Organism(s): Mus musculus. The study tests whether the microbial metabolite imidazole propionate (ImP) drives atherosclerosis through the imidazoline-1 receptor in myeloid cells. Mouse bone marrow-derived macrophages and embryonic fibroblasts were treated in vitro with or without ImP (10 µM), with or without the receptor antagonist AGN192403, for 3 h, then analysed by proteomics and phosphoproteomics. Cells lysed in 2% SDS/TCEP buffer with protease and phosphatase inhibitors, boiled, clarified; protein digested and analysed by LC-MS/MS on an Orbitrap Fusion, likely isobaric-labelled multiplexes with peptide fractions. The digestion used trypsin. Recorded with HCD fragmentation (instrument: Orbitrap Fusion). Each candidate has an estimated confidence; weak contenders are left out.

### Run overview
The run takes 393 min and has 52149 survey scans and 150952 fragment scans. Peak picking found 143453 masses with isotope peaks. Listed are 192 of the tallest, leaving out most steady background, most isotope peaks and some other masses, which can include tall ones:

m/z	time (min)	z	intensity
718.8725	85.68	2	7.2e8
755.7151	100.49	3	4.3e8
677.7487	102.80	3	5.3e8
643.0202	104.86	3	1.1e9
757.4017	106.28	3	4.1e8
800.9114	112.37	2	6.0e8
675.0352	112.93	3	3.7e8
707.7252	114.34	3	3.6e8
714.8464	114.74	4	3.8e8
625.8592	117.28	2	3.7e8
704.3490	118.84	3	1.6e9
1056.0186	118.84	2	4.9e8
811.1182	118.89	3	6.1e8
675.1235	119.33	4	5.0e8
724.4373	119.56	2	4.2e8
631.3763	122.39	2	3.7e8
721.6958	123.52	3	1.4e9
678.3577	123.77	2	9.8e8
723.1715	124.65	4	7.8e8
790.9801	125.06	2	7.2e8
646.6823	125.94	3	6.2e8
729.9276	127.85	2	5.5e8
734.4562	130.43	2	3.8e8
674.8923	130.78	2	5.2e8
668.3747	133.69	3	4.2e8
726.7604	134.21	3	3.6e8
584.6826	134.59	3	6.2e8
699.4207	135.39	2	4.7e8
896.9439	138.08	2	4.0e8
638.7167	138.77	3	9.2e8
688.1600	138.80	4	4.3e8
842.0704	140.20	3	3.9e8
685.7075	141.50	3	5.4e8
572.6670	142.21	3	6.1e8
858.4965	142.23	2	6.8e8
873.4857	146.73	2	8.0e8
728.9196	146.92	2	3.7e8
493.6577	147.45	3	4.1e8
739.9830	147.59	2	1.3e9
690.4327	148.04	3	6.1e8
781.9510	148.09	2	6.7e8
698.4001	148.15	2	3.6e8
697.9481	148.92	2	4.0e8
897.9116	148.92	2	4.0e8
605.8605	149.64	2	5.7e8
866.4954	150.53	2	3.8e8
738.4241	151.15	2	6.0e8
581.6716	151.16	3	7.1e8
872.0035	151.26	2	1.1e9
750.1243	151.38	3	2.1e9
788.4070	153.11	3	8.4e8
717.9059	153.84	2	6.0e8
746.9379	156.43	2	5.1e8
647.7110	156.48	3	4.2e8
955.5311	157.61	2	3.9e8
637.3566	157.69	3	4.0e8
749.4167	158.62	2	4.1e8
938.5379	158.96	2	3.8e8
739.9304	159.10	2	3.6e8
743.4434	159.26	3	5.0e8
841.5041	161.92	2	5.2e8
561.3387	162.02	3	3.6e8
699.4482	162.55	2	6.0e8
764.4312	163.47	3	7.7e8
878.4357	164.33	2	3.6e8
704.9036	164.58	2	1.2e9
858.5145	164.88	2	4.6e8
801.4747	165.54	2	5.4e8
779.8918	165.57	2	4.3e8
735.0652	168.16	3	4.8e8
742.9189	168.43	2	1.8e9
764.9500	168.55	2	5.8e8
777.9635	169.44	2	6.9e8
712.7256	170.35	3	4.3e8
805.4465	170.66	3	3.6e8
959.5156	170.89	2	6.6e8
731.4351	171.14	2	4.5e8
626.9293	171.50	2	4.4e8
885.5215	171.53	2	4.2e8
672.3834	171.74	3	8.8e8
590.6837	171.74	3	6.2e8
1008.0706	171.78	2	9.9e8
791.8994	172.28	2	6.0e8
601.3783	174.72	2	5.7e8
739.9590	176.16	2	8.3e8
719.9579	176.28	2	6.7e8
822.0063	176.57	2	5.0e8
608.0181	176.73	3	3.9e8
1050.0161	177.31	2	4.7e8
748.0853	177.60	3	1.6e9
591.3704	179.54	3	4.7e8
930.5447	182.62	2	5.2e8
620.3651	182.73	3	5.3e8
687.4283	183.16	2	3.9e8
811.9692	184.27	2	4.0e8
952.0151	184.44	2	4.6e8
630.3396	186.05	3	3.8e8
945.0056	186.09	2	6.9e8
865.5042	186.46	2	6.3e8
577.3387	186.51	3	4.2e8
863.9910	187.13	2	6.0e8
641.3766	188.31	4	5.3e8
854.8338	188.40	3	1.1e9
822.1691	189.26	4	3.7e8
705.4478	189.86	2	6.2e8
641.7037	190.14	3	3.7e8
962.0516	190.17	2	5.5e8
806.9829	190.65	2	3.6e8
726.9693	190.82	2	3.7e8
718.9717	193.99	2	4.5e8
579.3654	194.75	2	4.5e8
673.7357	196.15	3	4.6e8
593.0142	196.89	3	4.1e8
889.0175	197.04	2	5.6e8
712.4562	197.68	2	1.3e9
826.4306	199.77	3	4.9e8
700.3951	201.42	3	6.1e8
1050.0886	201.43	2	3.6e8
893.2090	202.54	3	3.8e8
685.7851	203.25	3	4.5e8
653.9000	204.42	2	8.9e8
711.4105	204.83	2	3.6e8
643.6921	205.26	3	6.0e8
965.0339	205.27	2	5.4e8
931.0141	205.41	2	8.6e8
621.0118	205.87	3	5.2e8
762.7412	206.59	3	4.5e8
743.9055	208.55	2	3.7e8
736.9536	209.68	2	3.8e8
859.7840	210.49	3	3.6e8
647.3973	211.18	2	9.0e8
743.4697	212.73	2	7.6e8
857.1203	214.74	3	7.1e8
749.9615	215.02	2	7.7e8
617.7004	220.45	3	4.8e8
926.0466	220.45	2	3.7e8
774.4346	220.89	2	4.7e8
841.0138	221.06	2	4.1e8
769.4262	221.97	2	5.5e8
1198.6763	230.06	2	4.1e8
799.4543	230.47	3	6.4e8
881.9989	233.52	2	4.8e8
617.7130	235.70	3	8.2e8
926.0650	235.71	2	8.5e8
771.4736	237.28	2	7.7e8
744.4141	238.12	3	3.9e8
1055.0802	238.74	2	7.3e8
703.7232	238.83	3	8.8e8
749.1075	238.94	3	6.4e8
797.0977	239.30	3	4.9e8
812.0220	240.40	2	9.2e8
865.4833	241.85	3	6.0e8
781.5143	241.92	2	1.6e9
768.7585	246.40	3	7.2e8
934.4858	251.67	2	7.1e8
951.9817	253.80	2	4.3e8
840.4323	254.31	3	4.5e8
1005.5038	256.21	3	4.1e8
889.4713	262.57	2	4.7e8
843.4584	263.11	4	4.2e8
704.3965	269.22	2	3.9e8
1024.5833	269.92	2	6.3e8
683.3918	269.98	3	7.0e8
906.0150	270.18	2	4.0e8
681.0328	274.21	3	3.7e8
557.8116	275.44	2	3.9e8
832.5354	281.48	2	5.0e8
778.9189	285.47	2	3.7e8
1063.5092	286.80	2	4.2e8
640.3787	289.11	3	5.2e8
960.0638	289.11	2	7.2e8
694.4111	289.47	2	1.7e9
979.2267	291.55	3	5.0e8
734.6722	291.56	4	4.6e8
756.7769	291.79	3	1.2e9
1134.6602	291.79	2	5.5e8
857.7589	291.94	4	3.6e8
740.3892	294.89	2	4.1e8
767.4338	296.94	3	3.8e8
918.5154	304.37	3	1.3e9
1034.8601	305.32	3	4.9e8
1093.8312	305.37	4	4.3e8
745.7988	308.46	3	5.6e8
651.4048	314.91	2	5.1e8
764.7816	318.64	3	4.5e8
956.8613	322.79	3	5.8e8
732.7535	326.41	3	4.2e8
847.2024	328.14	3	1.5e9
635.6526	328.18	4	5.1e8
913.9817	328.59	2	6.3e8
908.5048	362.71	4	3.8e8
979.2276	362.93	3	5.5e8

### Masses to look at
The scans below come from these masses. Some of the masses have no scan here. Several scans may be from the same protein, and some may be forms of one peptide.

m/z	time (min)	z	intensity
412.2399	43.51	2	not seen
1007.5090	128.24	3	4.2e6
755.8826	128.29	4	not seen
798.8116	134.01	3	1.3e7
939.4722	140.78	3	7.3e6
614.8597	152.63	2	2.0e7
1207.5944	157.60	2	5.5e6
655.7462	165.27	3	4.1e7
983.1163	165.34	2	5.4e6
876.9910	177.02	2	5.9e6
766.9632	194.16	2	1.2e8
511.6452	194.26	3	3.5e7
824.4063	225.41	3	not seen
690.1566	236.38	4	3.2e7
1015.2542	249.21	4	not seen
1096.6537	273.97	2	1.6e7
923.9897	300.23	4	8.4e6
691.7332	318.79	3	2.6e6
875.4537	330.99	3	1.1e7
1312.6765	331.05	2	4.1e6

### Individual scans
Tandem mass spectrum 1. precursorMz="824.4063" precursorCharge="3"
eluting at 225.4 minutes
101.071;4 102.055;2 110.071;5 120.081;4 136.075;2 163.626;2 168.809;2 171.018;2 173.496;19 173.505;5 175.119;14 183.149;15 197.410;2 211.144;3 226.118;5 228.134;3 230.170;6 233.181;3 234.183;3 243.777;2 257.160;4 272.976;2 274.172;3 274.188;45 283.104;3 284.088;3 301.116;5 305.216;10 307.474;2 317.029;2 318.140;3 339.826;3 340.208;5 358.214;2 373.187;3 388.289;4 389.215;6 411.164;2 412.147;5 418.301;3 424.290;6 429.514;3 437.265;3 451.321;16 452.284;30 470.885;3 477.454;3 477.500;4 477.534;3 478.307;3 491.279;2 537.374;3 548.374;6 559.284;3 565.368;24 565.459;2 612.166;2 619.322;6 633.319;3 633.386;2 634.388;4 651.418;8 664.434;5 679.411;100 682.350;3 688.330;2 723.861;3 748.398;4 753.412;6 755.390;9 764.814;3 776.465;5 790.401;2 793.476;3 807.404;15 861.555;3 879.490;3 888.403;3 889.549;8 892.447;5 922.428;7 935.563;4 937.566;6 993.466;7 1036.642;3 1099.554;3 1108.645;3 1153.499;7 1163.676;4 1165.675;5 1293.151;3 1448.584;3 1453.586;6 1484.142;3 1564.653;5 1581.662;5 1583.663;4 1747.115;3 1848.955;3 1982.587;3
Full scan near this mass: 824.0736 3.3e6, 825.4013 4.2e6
Top hit: no confident match

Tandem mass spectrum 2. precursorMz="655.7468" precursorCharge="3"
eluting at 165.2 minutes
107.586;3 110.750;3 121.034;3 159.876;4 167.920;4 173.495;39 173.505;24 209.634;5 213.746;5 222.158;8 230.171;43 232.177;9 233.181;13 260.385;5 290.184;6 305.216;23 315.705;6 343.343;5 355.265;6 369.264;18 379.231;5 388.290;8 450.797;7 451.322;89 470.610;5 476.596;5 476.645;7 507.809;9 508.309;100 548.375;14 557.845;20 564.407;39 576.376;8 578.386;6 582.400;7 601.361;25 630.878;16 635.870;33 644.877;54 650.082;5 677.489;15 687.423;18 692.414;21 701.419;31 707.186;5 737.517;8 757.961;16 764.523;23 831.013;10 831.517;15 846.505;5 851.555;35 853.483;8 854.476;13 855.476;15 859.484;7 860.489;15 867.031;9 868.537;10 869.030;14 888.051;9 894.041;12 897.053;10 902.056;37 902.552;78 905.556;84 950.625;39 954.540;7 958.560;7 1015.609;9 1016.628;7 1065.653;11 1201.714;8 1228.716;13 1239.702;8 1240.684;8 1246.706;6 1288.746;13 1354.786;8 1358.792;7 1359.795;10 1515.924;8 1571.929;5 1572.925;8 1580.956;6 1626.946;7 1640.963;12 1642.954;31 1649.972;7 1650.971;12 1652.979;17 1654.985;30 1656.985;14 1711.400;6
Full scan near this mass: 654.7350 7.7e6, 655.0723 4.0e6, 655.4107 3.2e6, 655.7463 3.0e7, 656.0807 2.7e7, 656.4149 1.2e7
Top hit: (tmtpro)-K(tmtpro)YDVSVTLK(tmtpro) (99%)
Source protein: Sodium channel regulatory subunit beta-2 (Scn2b, Q56A07)
Annotation: 508.31 b3++, 451.32 y1, 564.41 y2, 950.63 y6, 851.56 y5, 701.42 b7++, 601.36 b5++, 764.52 y4, 305.22 cleaved tag, 692.41 b7-H2O++, 557.85 b4++, 369.26 b1++, 757.96 b8++, 1228.72 y8, 1065.65 y7, 1015.61 b3, 1201.71 b5, 737.52 b1, 450.80 b2++

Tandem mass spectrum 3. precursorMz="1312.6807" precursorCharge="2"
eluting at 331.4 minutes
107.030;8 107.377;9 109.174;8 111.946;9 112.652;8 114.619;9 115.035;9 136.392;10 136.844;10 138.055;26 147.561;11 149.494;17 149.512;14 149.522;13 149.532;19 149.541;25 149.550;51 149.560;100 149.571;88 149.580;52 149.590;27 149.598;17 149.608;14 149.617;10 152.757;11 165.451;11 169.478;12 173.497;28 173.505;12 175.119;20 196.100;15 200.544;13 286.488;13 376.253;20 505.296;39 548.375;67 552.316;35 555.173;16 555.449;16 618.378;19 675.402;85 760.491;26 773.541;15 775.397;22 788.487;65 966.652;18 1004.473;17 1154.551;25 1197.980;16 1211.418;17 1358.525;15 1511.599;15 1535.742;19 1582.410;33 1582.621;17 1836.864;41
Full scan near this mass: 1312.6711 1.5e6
Top hit: (tmtpro)-AELGIPLEEVDLNEMDYLTR (90%)
Source protein: Isopentenyl-diphosphate Delta-isomerase 1 (Idi1, P58044)
Annotation: 675.40 b4, 788.49 b5, 1836.86 y15, 505.30 b2, 552.32 y4, 760.49 a5, 1154.55 y9, 175.12 y1, 376.25 b1, 618.38 b3

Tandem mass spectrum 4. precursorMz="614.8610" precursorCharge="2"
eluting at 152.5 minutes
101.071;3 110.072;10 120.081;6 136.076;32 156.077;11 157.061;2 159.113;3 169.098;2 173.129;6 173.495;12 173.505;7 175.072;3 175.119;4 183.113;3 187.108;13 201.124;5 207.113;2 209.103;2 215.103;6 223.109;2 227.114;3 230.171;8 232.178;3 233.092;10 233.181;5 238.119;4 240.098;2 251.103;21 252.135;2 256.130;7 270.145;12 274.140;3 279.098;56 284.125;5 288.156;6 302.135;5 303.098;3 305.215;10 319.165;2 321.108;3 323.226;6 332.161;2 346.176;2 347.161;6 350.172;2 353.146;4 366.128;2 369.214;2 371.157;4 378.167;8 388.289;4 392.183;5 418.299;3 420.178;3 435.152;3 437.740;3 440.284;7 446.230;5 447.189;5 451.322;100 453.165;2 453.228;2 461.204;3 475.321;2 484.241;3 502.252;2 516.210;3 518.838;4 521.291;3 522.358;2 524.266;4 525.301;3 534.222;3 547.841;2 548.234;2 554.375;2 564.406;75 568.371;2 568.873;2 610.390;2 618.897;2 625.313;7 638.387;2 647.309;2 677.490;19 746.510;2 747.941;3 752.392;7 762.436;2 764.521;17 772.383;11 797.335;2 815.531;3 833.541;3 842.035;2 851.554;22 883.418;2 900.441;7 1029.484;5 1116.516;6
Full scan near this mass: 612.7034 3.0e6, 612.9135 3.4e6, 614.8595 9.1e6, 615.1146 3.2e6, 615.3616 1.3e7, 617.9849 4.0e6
Compared with scan 2, this peptide measures about 736.51 Da lighter. Shared peaks include scan 2's y1, y2, y4 and y5. Moved by the same mass: that scan's b3 to 279.10 (b2 here).
Top hit: YDVSVTLK(tmtpro) (95%)
Source protein: Sodium channel regulatory subunit beta-2 (Scn2b, Q56A07)
Annotation: 451.32 y1, 564.41 y2, 279.10 b2, 136.08 immonium Y, 851.55 y5, 251.10 a2, 764.52 y4, 187.11 VS internal, 270.15 SVT-H2O internal, 305.22 cleaved tag, 378.17 b3, 215.10 DV internal, 173.13 VT-CO internal, 288.16 SVT internal, 284.13 DVS-H2O internal, 201.12 VT internal, 447.19 b4-H2O, 302.14 DVS internal, 833.54 y5-H2O, 159.11 VS-CO internal, 183.11 VT-H2O internal, 746.51 y4-H2O, 350.17 a3, 647.31 b6-H2O, 169.10 VS-H2O internal

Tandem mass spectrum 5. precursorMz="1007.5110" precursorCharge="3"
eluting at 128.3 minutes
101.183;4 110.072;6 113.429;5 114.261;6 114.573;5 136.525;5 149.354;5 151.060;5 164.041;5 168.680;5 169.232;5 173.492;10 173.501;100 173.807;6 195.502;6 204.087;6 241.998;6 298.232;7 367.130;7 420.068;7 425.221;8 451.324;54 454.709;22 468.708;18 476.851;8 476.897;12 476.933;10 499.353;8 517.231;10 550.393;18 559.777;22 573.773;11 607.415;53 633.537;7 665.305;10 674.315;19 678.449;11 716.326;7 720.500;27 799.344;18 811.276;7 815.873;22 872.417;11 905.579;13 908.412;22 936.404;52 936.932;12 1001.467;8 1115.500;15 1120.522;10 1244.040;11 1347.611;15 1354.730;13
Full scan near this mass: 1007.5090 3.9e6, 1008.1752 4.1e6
Top hit: (tmtpro)-SC(cam)C(cam)SHPLSNPGELEENNAIGVK(tmtpro) (99%)
Source protein: Isopentenyl-diphosphate Delta-isomerase 1 (Idi1, P58044)
Annotation: 451.32 y1, 607.42 y3, 936.40 b5, 720.50 y4, 815.87 b12++, 908.41 a5, 674.32 b9++, 468.71 b5++, 550.39 y2, 799.34 b4, 1347.61 b9, 1115.50 b17++, 905.58 y6, 936.93 b14++, 573.77 b7++, 872.42 b13++, 665.31 b9-H2O++, 517.23 b6++, 1001.47 b15++, 110.07 immonium H

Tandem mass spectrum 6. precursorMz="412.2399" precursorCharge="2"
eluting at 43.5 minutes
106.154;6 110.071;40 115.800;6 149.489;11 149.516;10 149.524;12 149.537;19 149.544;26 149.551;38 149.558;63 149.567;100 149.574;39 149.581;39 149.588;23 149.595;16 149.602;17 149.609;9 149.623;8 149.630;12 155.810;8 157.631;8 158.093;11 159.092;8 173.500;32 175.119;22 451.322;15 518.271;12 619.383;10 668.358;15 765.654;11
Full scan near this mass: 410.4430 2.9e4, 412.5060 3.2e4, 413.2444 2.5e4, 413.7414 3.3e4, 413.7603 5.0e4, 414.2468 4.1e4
Top hit: no reliable match

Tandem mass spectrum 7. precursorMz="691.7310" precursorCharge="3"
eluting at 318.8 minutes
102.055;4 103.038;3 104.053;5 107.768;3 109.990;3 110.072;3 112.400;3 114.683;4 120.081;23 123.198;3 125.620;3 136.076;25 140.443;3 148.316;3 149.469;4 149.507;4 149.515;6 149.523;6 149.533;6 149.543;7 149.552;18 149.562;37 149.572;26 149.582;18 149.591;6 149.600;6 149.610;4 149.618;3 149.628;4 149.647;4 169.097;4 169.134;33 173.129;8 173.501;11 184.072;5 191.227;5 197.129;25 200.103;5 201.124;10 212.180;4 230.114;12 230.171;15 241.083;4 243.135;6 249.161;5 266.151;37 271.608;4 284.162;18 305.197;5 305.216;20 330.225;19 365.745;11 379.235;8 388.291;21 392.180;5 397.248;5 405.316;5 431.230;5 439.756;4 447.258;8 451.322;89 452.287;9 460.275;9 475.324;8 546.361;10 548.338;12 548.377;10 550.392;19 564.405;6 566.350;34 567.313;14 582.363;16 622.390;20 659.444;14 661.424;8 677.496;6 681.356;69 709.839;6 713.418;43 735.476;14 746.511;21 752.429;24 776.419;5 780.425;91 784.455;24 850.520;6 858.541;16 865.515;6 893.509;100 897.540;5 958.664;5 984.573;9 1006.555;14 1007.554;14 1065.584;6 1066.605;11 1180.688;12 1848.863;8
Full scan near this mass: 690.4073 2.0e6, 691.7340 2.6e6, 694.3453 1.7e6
Top hit: (tmtpro)-FDNVLPVSLAFDK(tmtpro) (90%)
Source protein: Ubiquitin-like modifier-activating enzyme ATG7 (Atg7, Q9D906)
Annotation: 893.51 b5, 780.43 b4, 451.32 y1, 681.36 b3, 713.42 y3, 266.15 PVS-H2O internal, 566.35 y2, 784.46 y4, 752.43 a4, 120.08 immonium F, 305.22 cleaved tag, 284.16 PVS internal, 567.31 b2, 1180.69 y8, 548.34 y2-H2O, 984.57 y6, 452.29 b1, 865.52 a5, 397.25 LPVS internal, 897.54 y5

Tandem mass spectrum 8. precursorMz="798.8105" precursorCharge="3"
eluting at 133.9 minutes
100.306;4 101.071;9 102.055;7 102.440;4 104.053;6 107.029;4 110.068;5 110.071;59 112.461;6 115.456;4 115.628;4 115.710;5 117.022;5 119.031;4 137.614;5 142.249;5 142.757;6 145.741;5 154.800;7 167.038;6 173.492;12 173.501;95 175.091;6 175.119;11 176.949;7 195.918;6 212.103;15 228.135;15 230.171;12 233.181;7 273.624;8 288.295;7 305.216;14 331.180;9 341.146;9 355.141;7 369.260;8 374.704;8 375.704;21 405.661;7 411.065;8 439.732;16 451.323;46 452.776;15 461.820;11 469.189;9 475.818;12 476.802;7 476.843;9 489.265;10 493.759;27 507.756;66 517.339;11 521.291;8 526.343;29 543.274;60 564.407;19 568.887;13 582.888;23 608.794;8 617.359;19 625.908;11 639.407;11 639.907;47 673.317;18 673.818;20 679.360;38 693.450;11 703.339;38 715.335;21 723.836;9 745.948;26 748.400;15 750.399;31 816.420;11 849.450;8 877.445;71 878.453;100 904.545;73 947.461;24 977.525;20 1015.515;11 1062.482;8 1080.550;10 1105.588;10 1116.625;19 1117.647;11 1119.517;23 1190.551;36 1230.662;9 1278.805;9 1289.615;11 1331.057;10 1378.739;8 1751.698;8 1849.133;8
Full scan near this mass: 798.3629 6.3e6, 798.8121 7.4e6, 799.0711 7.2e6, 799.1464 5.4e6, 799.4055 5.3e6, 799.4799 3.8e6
Top hit: (tmtpro)-K(tmtpro)NVTLNPDPNEIK(tmtpro) (99%)
Source protein: Isopentenyl-diphosphate Delta-isomerase 1 (Idi1, P58044)
Annotation: 904.55 y5, 639.91 b6++, 451.32 y1, 526.34 b4++, 745.95 b8++, 582.89 b5++, 564.41 y2, 1116.63 y7, 452.78 y5++, 305.22 cleaved tag, 475.82 b3++, 693.45 y3, 517.34 b4-H2O++, 1278.81 b6, 1230.66 y8, 341.15 PNE internal, 369.26 b1++, 102.06 immonium E

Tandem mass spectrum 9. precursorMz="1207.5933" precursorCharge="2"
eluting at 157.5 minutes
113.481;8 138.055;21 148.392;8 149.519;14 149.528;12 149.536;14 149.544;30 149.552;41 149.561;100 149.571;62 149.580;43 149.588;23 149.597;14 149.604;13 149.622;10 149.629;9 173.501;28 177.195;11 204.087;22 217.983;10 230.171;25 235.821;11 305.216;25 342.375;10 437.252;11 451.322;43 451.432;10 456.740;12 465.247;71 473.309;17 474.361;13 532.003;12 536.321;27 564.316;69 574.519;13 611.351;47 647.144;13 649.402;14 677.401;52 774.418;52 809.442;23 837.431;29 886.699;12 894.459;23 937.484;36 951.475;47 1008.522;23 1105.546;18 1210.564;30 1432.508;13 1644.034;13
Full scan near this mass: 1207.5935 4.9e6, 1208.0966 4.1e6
Top hit: (tmtpro)-C(cam)VIC(cam)GGPGVSDAYYC(cam)K(tmtpro) (99%)
Source protein: PHD finger-like domain-containing protein 5A (Phf5a, P83870)
Annotation: 465.25 b1, 564.32 b2, 774.42 y3, 677.40 b3, 611.35 y2, 951.48 b6, 451.32 y1, 937.48 y4, 837.43 b4, 536.32 a2, 305.22 cleaved tag, 1008.52 y5, 894.46 b5, 809.44 a4, 1105.55 b8, 649.40 a3, 437.25 a1

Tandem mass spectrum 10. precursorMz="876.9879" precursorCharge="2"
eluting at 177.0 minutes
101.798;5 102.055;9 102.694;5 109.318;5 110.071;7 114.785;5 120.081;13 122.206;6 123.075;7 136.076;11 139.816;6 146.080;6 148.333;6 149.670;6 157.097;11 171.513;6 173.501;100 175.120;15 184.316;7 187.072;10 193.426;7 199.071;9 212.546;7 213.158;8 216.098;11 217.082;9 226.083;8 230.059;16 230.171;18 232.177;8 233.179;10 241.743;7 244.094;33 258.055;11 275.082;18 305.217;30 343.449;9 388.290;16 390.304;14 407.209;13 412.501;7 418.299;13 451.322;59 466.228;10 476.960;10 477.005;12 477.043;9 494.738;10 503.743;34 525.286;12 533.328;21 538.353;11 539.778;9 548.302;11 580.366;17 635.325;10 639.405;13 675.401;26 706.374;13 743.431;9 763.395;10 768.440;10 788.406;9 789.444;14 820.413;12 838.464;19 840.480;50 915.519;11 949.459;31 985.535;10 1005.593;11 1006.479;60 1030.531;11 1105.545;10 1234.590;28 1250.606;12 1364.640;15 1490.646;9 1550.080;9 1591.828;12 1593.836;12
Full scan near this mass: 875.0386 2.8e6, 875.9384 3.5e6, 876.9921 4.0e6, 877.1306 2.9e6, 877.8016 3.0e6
Top hit: (tmtpro)-IDAAYFETSK(tmtpro) (99%)
Source protein: Gamma-tubulin complex component 3 (Tubgcp3, P58854)
Annotation: 451.32 y1, 305.22 cleaved tag, 675.40 b4, 533.33 b2, 838.46 b5, 390.30 a1, 120.08 immonium F, 418.30 b1, 639.41 y3, 136.08 immonium Y, 915.52 y5, 538.35 y2, 985.54 b6, 768.44 y4, 102.06 immonium E

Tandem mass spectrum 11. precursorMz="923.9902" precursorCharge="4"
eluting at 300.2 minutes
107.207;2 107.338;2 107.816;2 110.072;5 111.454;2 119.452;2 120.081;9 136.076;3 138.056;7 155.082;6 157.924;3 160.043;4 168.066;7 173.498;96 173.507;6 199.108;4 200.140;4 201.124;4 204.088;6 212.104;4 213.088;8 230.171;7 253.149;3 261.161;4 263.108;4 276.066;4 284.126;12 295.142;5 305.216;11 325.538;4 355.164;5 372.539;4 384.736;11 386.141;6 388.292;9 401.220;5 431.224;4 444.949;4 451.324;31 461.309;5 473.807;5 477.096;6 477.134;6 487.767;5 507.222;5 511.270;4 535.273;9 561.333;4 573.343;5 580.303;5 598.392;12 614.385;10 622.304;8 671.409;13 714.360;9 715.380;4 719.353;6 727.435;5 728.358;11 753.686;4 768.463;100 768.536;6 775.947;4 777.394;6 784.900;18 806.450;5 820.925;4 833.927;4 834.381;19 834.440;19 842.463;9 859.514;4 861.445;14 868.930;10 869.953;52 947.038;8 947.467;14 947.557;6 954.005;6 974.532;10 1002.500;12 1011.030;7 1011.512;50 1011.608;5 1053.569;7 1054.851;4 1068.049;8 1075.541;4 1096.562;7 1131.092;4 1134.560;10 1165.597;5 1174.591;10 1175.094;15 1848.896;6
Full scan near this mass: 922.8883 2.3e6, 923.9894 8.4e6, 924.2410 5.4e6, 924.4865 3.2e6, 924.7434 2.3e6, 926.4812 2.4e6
Top hit: (tmtpro)-QQGAGDLC(cam)PSHLVAPADLGSSLFANIPGYK(tmtpro) at M+1 (85%) or (tmtpro)-QQGAGDLC(cam)PSHLVAPADLGSSLFAN(deam)IPGYK(tmtpro) (15%)
Deamidation and a 13C precursor both add about 1 Da.
Source protein: Ubiquitin-like modifier-activating enzyme ATG7 (Atg7, Q9D906)
Annotation (top candidate): 768.46 y4, 869.95 b14++, 1011.51 b17++, 451.32 y1, 834.44 b13++, 784.90 b12++, 1175.09 b21-NH3++, 861.45 b6, 671.41 y3, 284.13 PAD internal, 1002.50 b17-H2O++, 384.74 y4++, 305.22 cleaved tag, 728.36 b11++, 1134.56 b8, 974.53 b7, 1174.59 b21-H2O++, 614.39 y2, 120.08 immonium F, 1068.05 b18++, 1096.56 b19++, 155.08 PG internal, 719.35 b11-H2O++, 954.01 b16++, 110.07 immonium H, 355.16 APAD internal, 561.33 b2, 201.12 SL internal, 261.16 LF internal, 136.08 immonium Y

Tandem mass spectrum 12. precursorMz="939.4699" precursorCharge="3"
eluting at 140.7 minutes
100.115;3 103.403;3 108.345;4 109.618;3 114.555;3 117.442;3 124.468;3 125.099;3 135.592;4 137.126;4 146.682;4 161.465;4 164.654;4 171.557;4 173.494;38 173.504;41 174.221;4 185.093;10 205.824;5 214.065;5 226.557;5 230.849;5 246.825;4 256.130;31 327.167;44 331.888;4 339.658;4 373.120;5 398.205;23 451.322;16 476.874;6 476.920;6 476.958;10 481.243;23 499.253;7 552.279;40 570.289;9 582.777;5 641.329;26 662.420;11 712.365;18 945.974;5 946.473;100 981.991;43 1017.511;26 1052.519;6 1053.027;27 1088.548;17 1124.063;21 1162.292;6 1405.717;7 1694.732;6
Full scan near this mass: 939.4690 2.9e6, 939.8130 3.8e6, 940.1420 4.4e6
Top hit: (ac)-AAAAATAAAAAAPSGGGGGGEEERLEEK(tmtpro) (90%)
Source protein: Isoform B of Methyl-CpG-binding protein 2 (Mecp2, Q9Z2D6-2) (or a close relative)
Annotation: 946.47 y16++, 327.17 b4, 981.99 y17++, 552.28 b7-H2O, 256.13 b3, 1053.03 y19++, 641.33 b8, 1017.51 y18++, 398.21 b5, 481.24 b6-H2O, 1124.06 y21++, 712.37 b9, 1088.55 y20++, 451.32 y1, 185.09 b2, 570.29 b7, 1405.72 y9-NH3, 499.25 b6

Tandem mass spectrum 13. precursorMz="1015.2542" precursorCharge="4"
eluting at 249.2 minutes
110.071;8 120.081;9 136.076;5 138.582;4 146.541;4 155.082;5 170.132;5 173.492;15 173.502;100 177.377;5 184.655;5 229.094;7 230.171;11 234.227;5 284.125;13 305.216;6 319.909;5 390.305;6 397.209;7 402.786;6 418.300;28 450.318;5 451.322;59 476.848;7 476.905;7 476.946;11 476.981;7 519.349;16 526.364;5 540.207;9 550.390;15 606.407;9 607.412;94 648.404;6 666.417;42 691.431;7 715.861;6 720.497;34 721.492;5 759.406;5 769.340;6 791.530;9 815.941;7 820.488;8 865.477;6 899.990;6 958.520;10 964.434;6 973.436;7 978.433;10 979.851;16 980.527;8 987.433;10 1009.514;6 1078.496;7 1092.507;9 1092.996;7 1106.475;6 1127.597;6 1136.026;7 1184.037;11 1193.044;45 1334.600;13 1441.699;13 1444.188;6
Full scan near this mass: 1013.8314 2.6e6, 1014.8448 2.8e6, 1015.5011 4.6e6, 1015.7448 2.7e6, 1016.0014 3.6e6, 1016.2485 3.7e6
Against scan 5, the neutral mass is about 1037.48 Da heavier. Shared peaks include that scan's y1, y2, y3 and y4. Moved by the same mass, divided by the ion's charge: that scan's b5++ to 987.43 (b14++ here), b7++ to 1092.51 (b16++ here), b9++ to 1193.04 (b18++ here), b12++ to 1334.60 (b21++ here).
Top hit: (tmtpro)-ITFPGC(cam)FTNSC(cam)C(cam)SHPLSNPGELEENNAIGVK(tmtpro) (99%)
Source protein: Isopentenyl-diphosphate Delta-isomerase 1 (Idi1, P58044)
Annotation: 607.41 y3, 451.32 y1, 1193.04 b18++, 666.42 b3, 720.50 y4, 418.30 b1, 519.35 b2, 550.39 y2, 1334.60 b21++, 284.13 PGE internal, 1184.04 b18-H2O++, 978.43 b14-H2O++, 987.43 b14++, 120.08 immonium F, 1092.51 b16++, 791.53 y5, 110.07 immonium H, 980.53 b6, 820.49 b5, 397.21 PGEL internal, 1136.03 b17++, 229.09 NN internal, 648.40 b3-H2O, 1127.60 b7, 390.31 a1, 305.22 cleaved tag, 155.08 PG internal

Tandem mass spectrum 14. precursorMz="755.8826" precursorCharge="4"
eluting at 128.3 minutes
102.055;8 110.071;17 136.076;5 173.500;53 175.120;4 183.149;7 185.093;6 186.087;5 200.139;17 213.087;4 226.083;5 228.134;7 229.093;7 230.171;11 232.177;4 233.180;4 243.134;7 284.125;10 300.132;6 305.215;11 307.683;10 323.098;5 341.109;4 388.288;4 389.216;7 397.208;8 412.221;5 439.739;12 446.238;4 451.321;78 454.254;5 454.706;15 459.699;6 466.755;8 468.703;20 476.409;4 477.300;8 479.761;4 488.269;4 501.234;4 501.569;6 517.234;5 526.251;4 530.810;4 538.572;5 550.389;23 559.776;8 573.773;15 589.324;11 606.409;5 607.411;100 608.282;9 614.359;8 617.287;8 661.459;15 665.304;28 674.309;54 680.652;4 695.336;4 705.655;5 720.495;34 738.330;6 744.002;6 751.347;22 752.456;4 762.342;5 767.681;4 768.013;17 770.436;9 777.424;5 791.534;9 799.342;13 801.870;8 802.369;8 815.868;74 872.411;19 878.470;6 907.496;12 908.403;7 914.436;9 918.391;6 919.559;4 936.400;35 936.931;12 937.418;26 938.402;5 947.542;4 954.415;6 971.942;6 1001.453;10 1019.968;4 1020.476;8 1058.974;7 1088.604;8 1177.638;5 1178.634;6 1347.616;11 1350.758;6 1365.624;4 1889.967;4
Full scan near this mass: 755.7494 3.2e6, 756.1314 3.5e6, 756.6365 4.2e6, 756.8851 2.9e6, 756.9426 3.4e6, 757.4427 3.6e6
The same neutral mass as scan 5, at another charge and at about the same time. Shared peaks include that scan's b12++, b13++, b14++, b15++, y1, y2, y3 and y4.
Top hit: (tmtpro)-SC(cam)C(cam)SHPLSNPGELEENNAIGVK(tmtpro) (99%)
Source protein: Isopentenyl-diphosphate Delta-isomerase 1 (Idi1, P58044)
Annotation: 607.41 y3, 451.32 y1, 815.87 b12++, 674.31 b9++, 936.40 b5, 720.50 y4, 665.30 b9-H2O++, 550.39 y2, 751.35 b11++, 468.70 b5++, 872.41 b13++, 110.07 immonium H, 573.77 b7++, 799.34 b4, 936.93 b14++, 1347.62 b9, 305.22 cleaved tag, 1001.45 b15++, 284.13 PGE internal, 791.53 y5, 608.28 b8-H2O++, 617.29 b8++, 397.21 PGEL internal, 102.06 immonium E, 243.13 EL internal, 229.09 NN internal, 908.40 a5, 300.13 NNA internal, 459.70 b5-H2O++, 918.39 b5-H2O, 517.23 b6++, 186.09 NA internal, 412.22 PLSN internal, 526.25 PGELE internal

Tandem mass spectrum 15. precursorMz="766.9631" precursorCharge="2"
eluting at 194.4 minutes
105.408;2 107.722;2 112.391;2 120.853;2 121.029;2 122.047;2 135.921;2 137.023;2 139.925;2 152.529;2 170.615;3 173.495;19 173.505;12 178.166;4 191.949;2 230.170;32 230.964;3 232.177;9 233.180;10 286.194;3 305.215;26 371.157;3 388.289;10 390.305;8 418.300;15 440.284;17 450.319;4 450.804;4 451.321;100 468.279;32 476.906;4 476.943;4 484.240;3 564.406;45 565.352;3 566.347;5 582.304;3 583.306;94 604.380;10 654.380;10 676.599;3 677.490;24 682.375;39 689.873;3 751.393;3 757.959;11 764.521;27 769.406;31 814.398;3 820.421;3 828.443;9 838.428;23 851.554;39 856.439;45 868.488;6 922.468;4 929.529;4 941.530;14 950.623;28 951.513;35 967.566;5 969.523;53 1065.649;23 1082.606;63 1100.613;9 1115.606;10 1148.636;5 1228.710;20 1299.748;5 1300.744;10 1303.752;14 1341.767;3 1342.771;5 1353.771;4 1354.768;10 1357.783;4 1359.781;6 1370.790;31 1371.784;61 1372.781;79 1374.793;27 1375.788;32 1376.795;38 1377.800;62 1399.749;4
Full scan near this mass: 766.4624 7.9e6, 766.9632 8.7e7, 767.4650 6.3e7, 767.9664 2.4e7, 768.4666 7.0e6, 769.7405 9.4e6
Against scan 4, the neutral mass is about 304.20 Da heavier. Shared peaks include that scan's y1, y2, y4 and y5. Moved by the same mass: that scan's b2 to 583.31, b3 to 682.38.
Top hit: (tmtpro)-YDVSVTLK(tmtpro) (99%)
Source protein: Sodium channel regulatory subunit beta-2 (Scn2b, Q56A07)
Annotation: 451.32 y1, 583.31 b2, 1082.61 b7, 969.52 b6, 564.41 y2, 682.38 b3, 851.55 y5, 951.51 b6-H2O, 468.28 b1, 769.41 b4, 950.62 y6, 764.52 y4, 305.22 cleaved tag, 1065.65 y7, 440.28 a1, 941.53 a6, 757.96 prec-H2O++, 654.38 a3, 751.39 b4-H2O

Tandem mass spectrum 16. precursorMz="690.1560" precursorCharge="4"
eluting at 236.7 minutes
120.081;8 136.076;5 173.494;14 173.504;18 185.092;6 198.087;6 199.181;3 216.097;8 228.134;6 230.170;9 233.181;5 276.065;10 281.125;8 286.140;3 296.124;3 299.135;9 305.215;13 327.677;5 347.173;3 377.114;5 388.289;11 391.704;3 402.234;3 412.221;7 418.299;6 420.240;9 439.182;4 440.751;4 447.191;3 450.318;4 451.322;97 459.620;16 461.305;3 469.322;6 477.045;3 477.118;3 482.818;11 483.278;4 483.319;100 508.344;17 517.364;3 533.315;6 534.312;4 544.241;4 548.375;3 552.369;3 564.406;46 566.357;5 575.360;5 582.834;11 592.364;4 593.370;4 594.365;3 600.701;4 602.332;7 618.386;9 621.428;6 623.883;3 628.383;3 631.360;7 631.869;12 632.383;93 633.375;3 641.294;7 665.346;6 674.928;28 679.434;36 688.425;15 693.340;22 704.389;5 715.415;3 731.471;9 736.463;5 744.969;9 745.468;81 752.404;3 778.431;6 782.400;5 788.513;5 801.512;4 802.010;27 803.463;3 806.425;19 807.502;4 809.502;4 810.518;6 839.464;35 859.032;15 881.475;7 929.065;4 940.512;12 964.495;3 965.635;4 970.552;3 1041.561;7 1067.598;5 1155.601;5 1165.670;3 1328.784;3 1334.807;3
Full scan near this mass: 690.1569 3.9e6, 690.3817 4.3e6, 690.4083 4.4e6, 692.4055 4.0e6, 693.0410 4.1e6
Top hit: (tmtpro)-DLK(tmtpro)PSNLLLNTTC(cam)DLK(tmtpro) (50%) or (tmtpro)-DLK(tmtpro)PSNLLINTTC(cam)DLK(tmtpro) (50%)
I/L variants: identical fragment masses.
Source protein: Mitogen-activated protein kinase 1 (Mapk1, P63085) (or a close relative)
Annotation (top candidate): 483.32 b3++, 451.32 y1, 632.38 b6++, 745.47 b8++, 564.41 y2, 679.43 y3, 839.46 y4, 802.01 b9++, 859.03 b10++, 305.22 cleaved tag, 940.51 y5, 276.07 C(cam)D internal, 420.24 b1, 299.14 PSN internal, 281.13 PSN-H2O internal, 216.10 NT internal, 1041.56 y6, 412.22 PSNL internal, 185.09 PS internal, 228.13 NL internal, 198.09 NT-H2O internal, 566.36 b5-H2O++, 736.46 b8-H2O++, 575.36 b5++, 377.11 TC(cam)D internal, 1155.60 y7, 965.64 b3

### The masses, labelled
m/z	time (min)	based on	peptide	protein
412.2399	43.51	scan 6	unlabelled	-
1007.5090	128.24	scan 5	(tmtpro)-SC(cam)C(cam)SHPLSNPGELEENNAIGVK(tmtpro)	Idi1
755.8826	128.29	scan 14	(tmtpro)-SC(cam)C(cam)SHPLSNPGELEENNAIGVK(tmtpro)	Idi1
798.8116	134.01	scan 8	(tmtpro)-K(tmtpro)NVTLNPDPNEIK(tmtpro)	Idi1
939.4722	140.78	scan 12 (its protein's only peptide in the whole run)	(ac)-AAAAATAAAAAAPSGGGGGGEEERLEEK(tmtpro)	Mecp2 (or a close relative) (rests on one peptide)
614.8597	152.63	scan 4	YDVSVTLK(tmtpro)	Scn2b
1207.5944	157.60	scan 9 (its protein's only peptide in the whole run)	(tmtpro)-C(cam)VIC(cam)GGPGVSDAYYC(cam)K(tmtpro)	Phf5a (rests on one peptide)
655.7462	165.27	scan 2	(tmtpro)-K(tmtpro)YDVSVTLK(tmtpro)	Scn2b
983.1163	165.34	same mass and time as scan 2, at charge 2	(tmtpro)-K(tmtpro)YDVSVTLK(tmtpro)	Scn2b
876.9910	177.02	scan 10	(tmtpro)-IDAAYFETSK(tmtpro)	Tubgcp3
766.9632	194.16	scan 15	(tmtpro)-YDVSVTLK(tmtpro)	Scn2b
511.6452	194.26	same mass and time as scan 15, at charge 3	(tmtpro)-YDVSVTLK(tmtpro)	Scn2b
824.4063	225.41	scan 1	unlabelled	-
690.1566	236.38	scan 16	(tmtpro)-DLK(tmtpro)PSNLLLNTTC(cam)DLK(tmtpro) (I or L uncertain)	Mapk1 (or a close relative)
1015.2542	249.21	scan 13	(tmtpro)-ITFPGC(cam)FTNSC(cam)C(cam)SHPLSNPGELEENNAIGVK(tmtpro)	Idi1
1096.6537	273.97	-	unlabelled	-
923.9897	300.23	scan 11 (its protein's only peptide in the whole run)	(tmtpro)-QQGAGDLC(cam)PSHLVAPADLGSSLFANIPGYK(tmtpro) at M+1	Atg7 (rests on one peptide)
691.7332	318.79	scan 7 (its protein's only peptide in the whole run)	(tmtpro)-FDNVLPVSLAFDK(tmtpro)	Atg7 (rests on one peptide)
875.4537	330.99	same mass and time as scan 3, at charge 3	(tmtpro)-AELGIPLEEVDLNEMDYLTR	Idi1
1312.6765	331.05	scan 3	(tmtpro)-AELGIPLEEVDLNEMDYLTR	Idi1

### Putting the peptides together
- Scans 2, 4 and 15: 2 peptides of Sodium channel regulatory subunit beta-2 (Scn2b, Q56A07). These scans cover residues 107-115 of its 215 residues.
- Scans 3, 5, 8, 13 and 14: 4 peptides of Isopentenyl-diphosphate Delta-isomerase 1 (Idi1, P58044). These scans cover residues 75-105, 114-133 and 157-169 of its 227 residues.
- Scans 7 and 11: 2 peptides of Ubiquitin-like modifier-activating enzyme ATG7 (Atg7, Q9D906). These scans cover residues 513-542 and 628-640 of its 698 residues.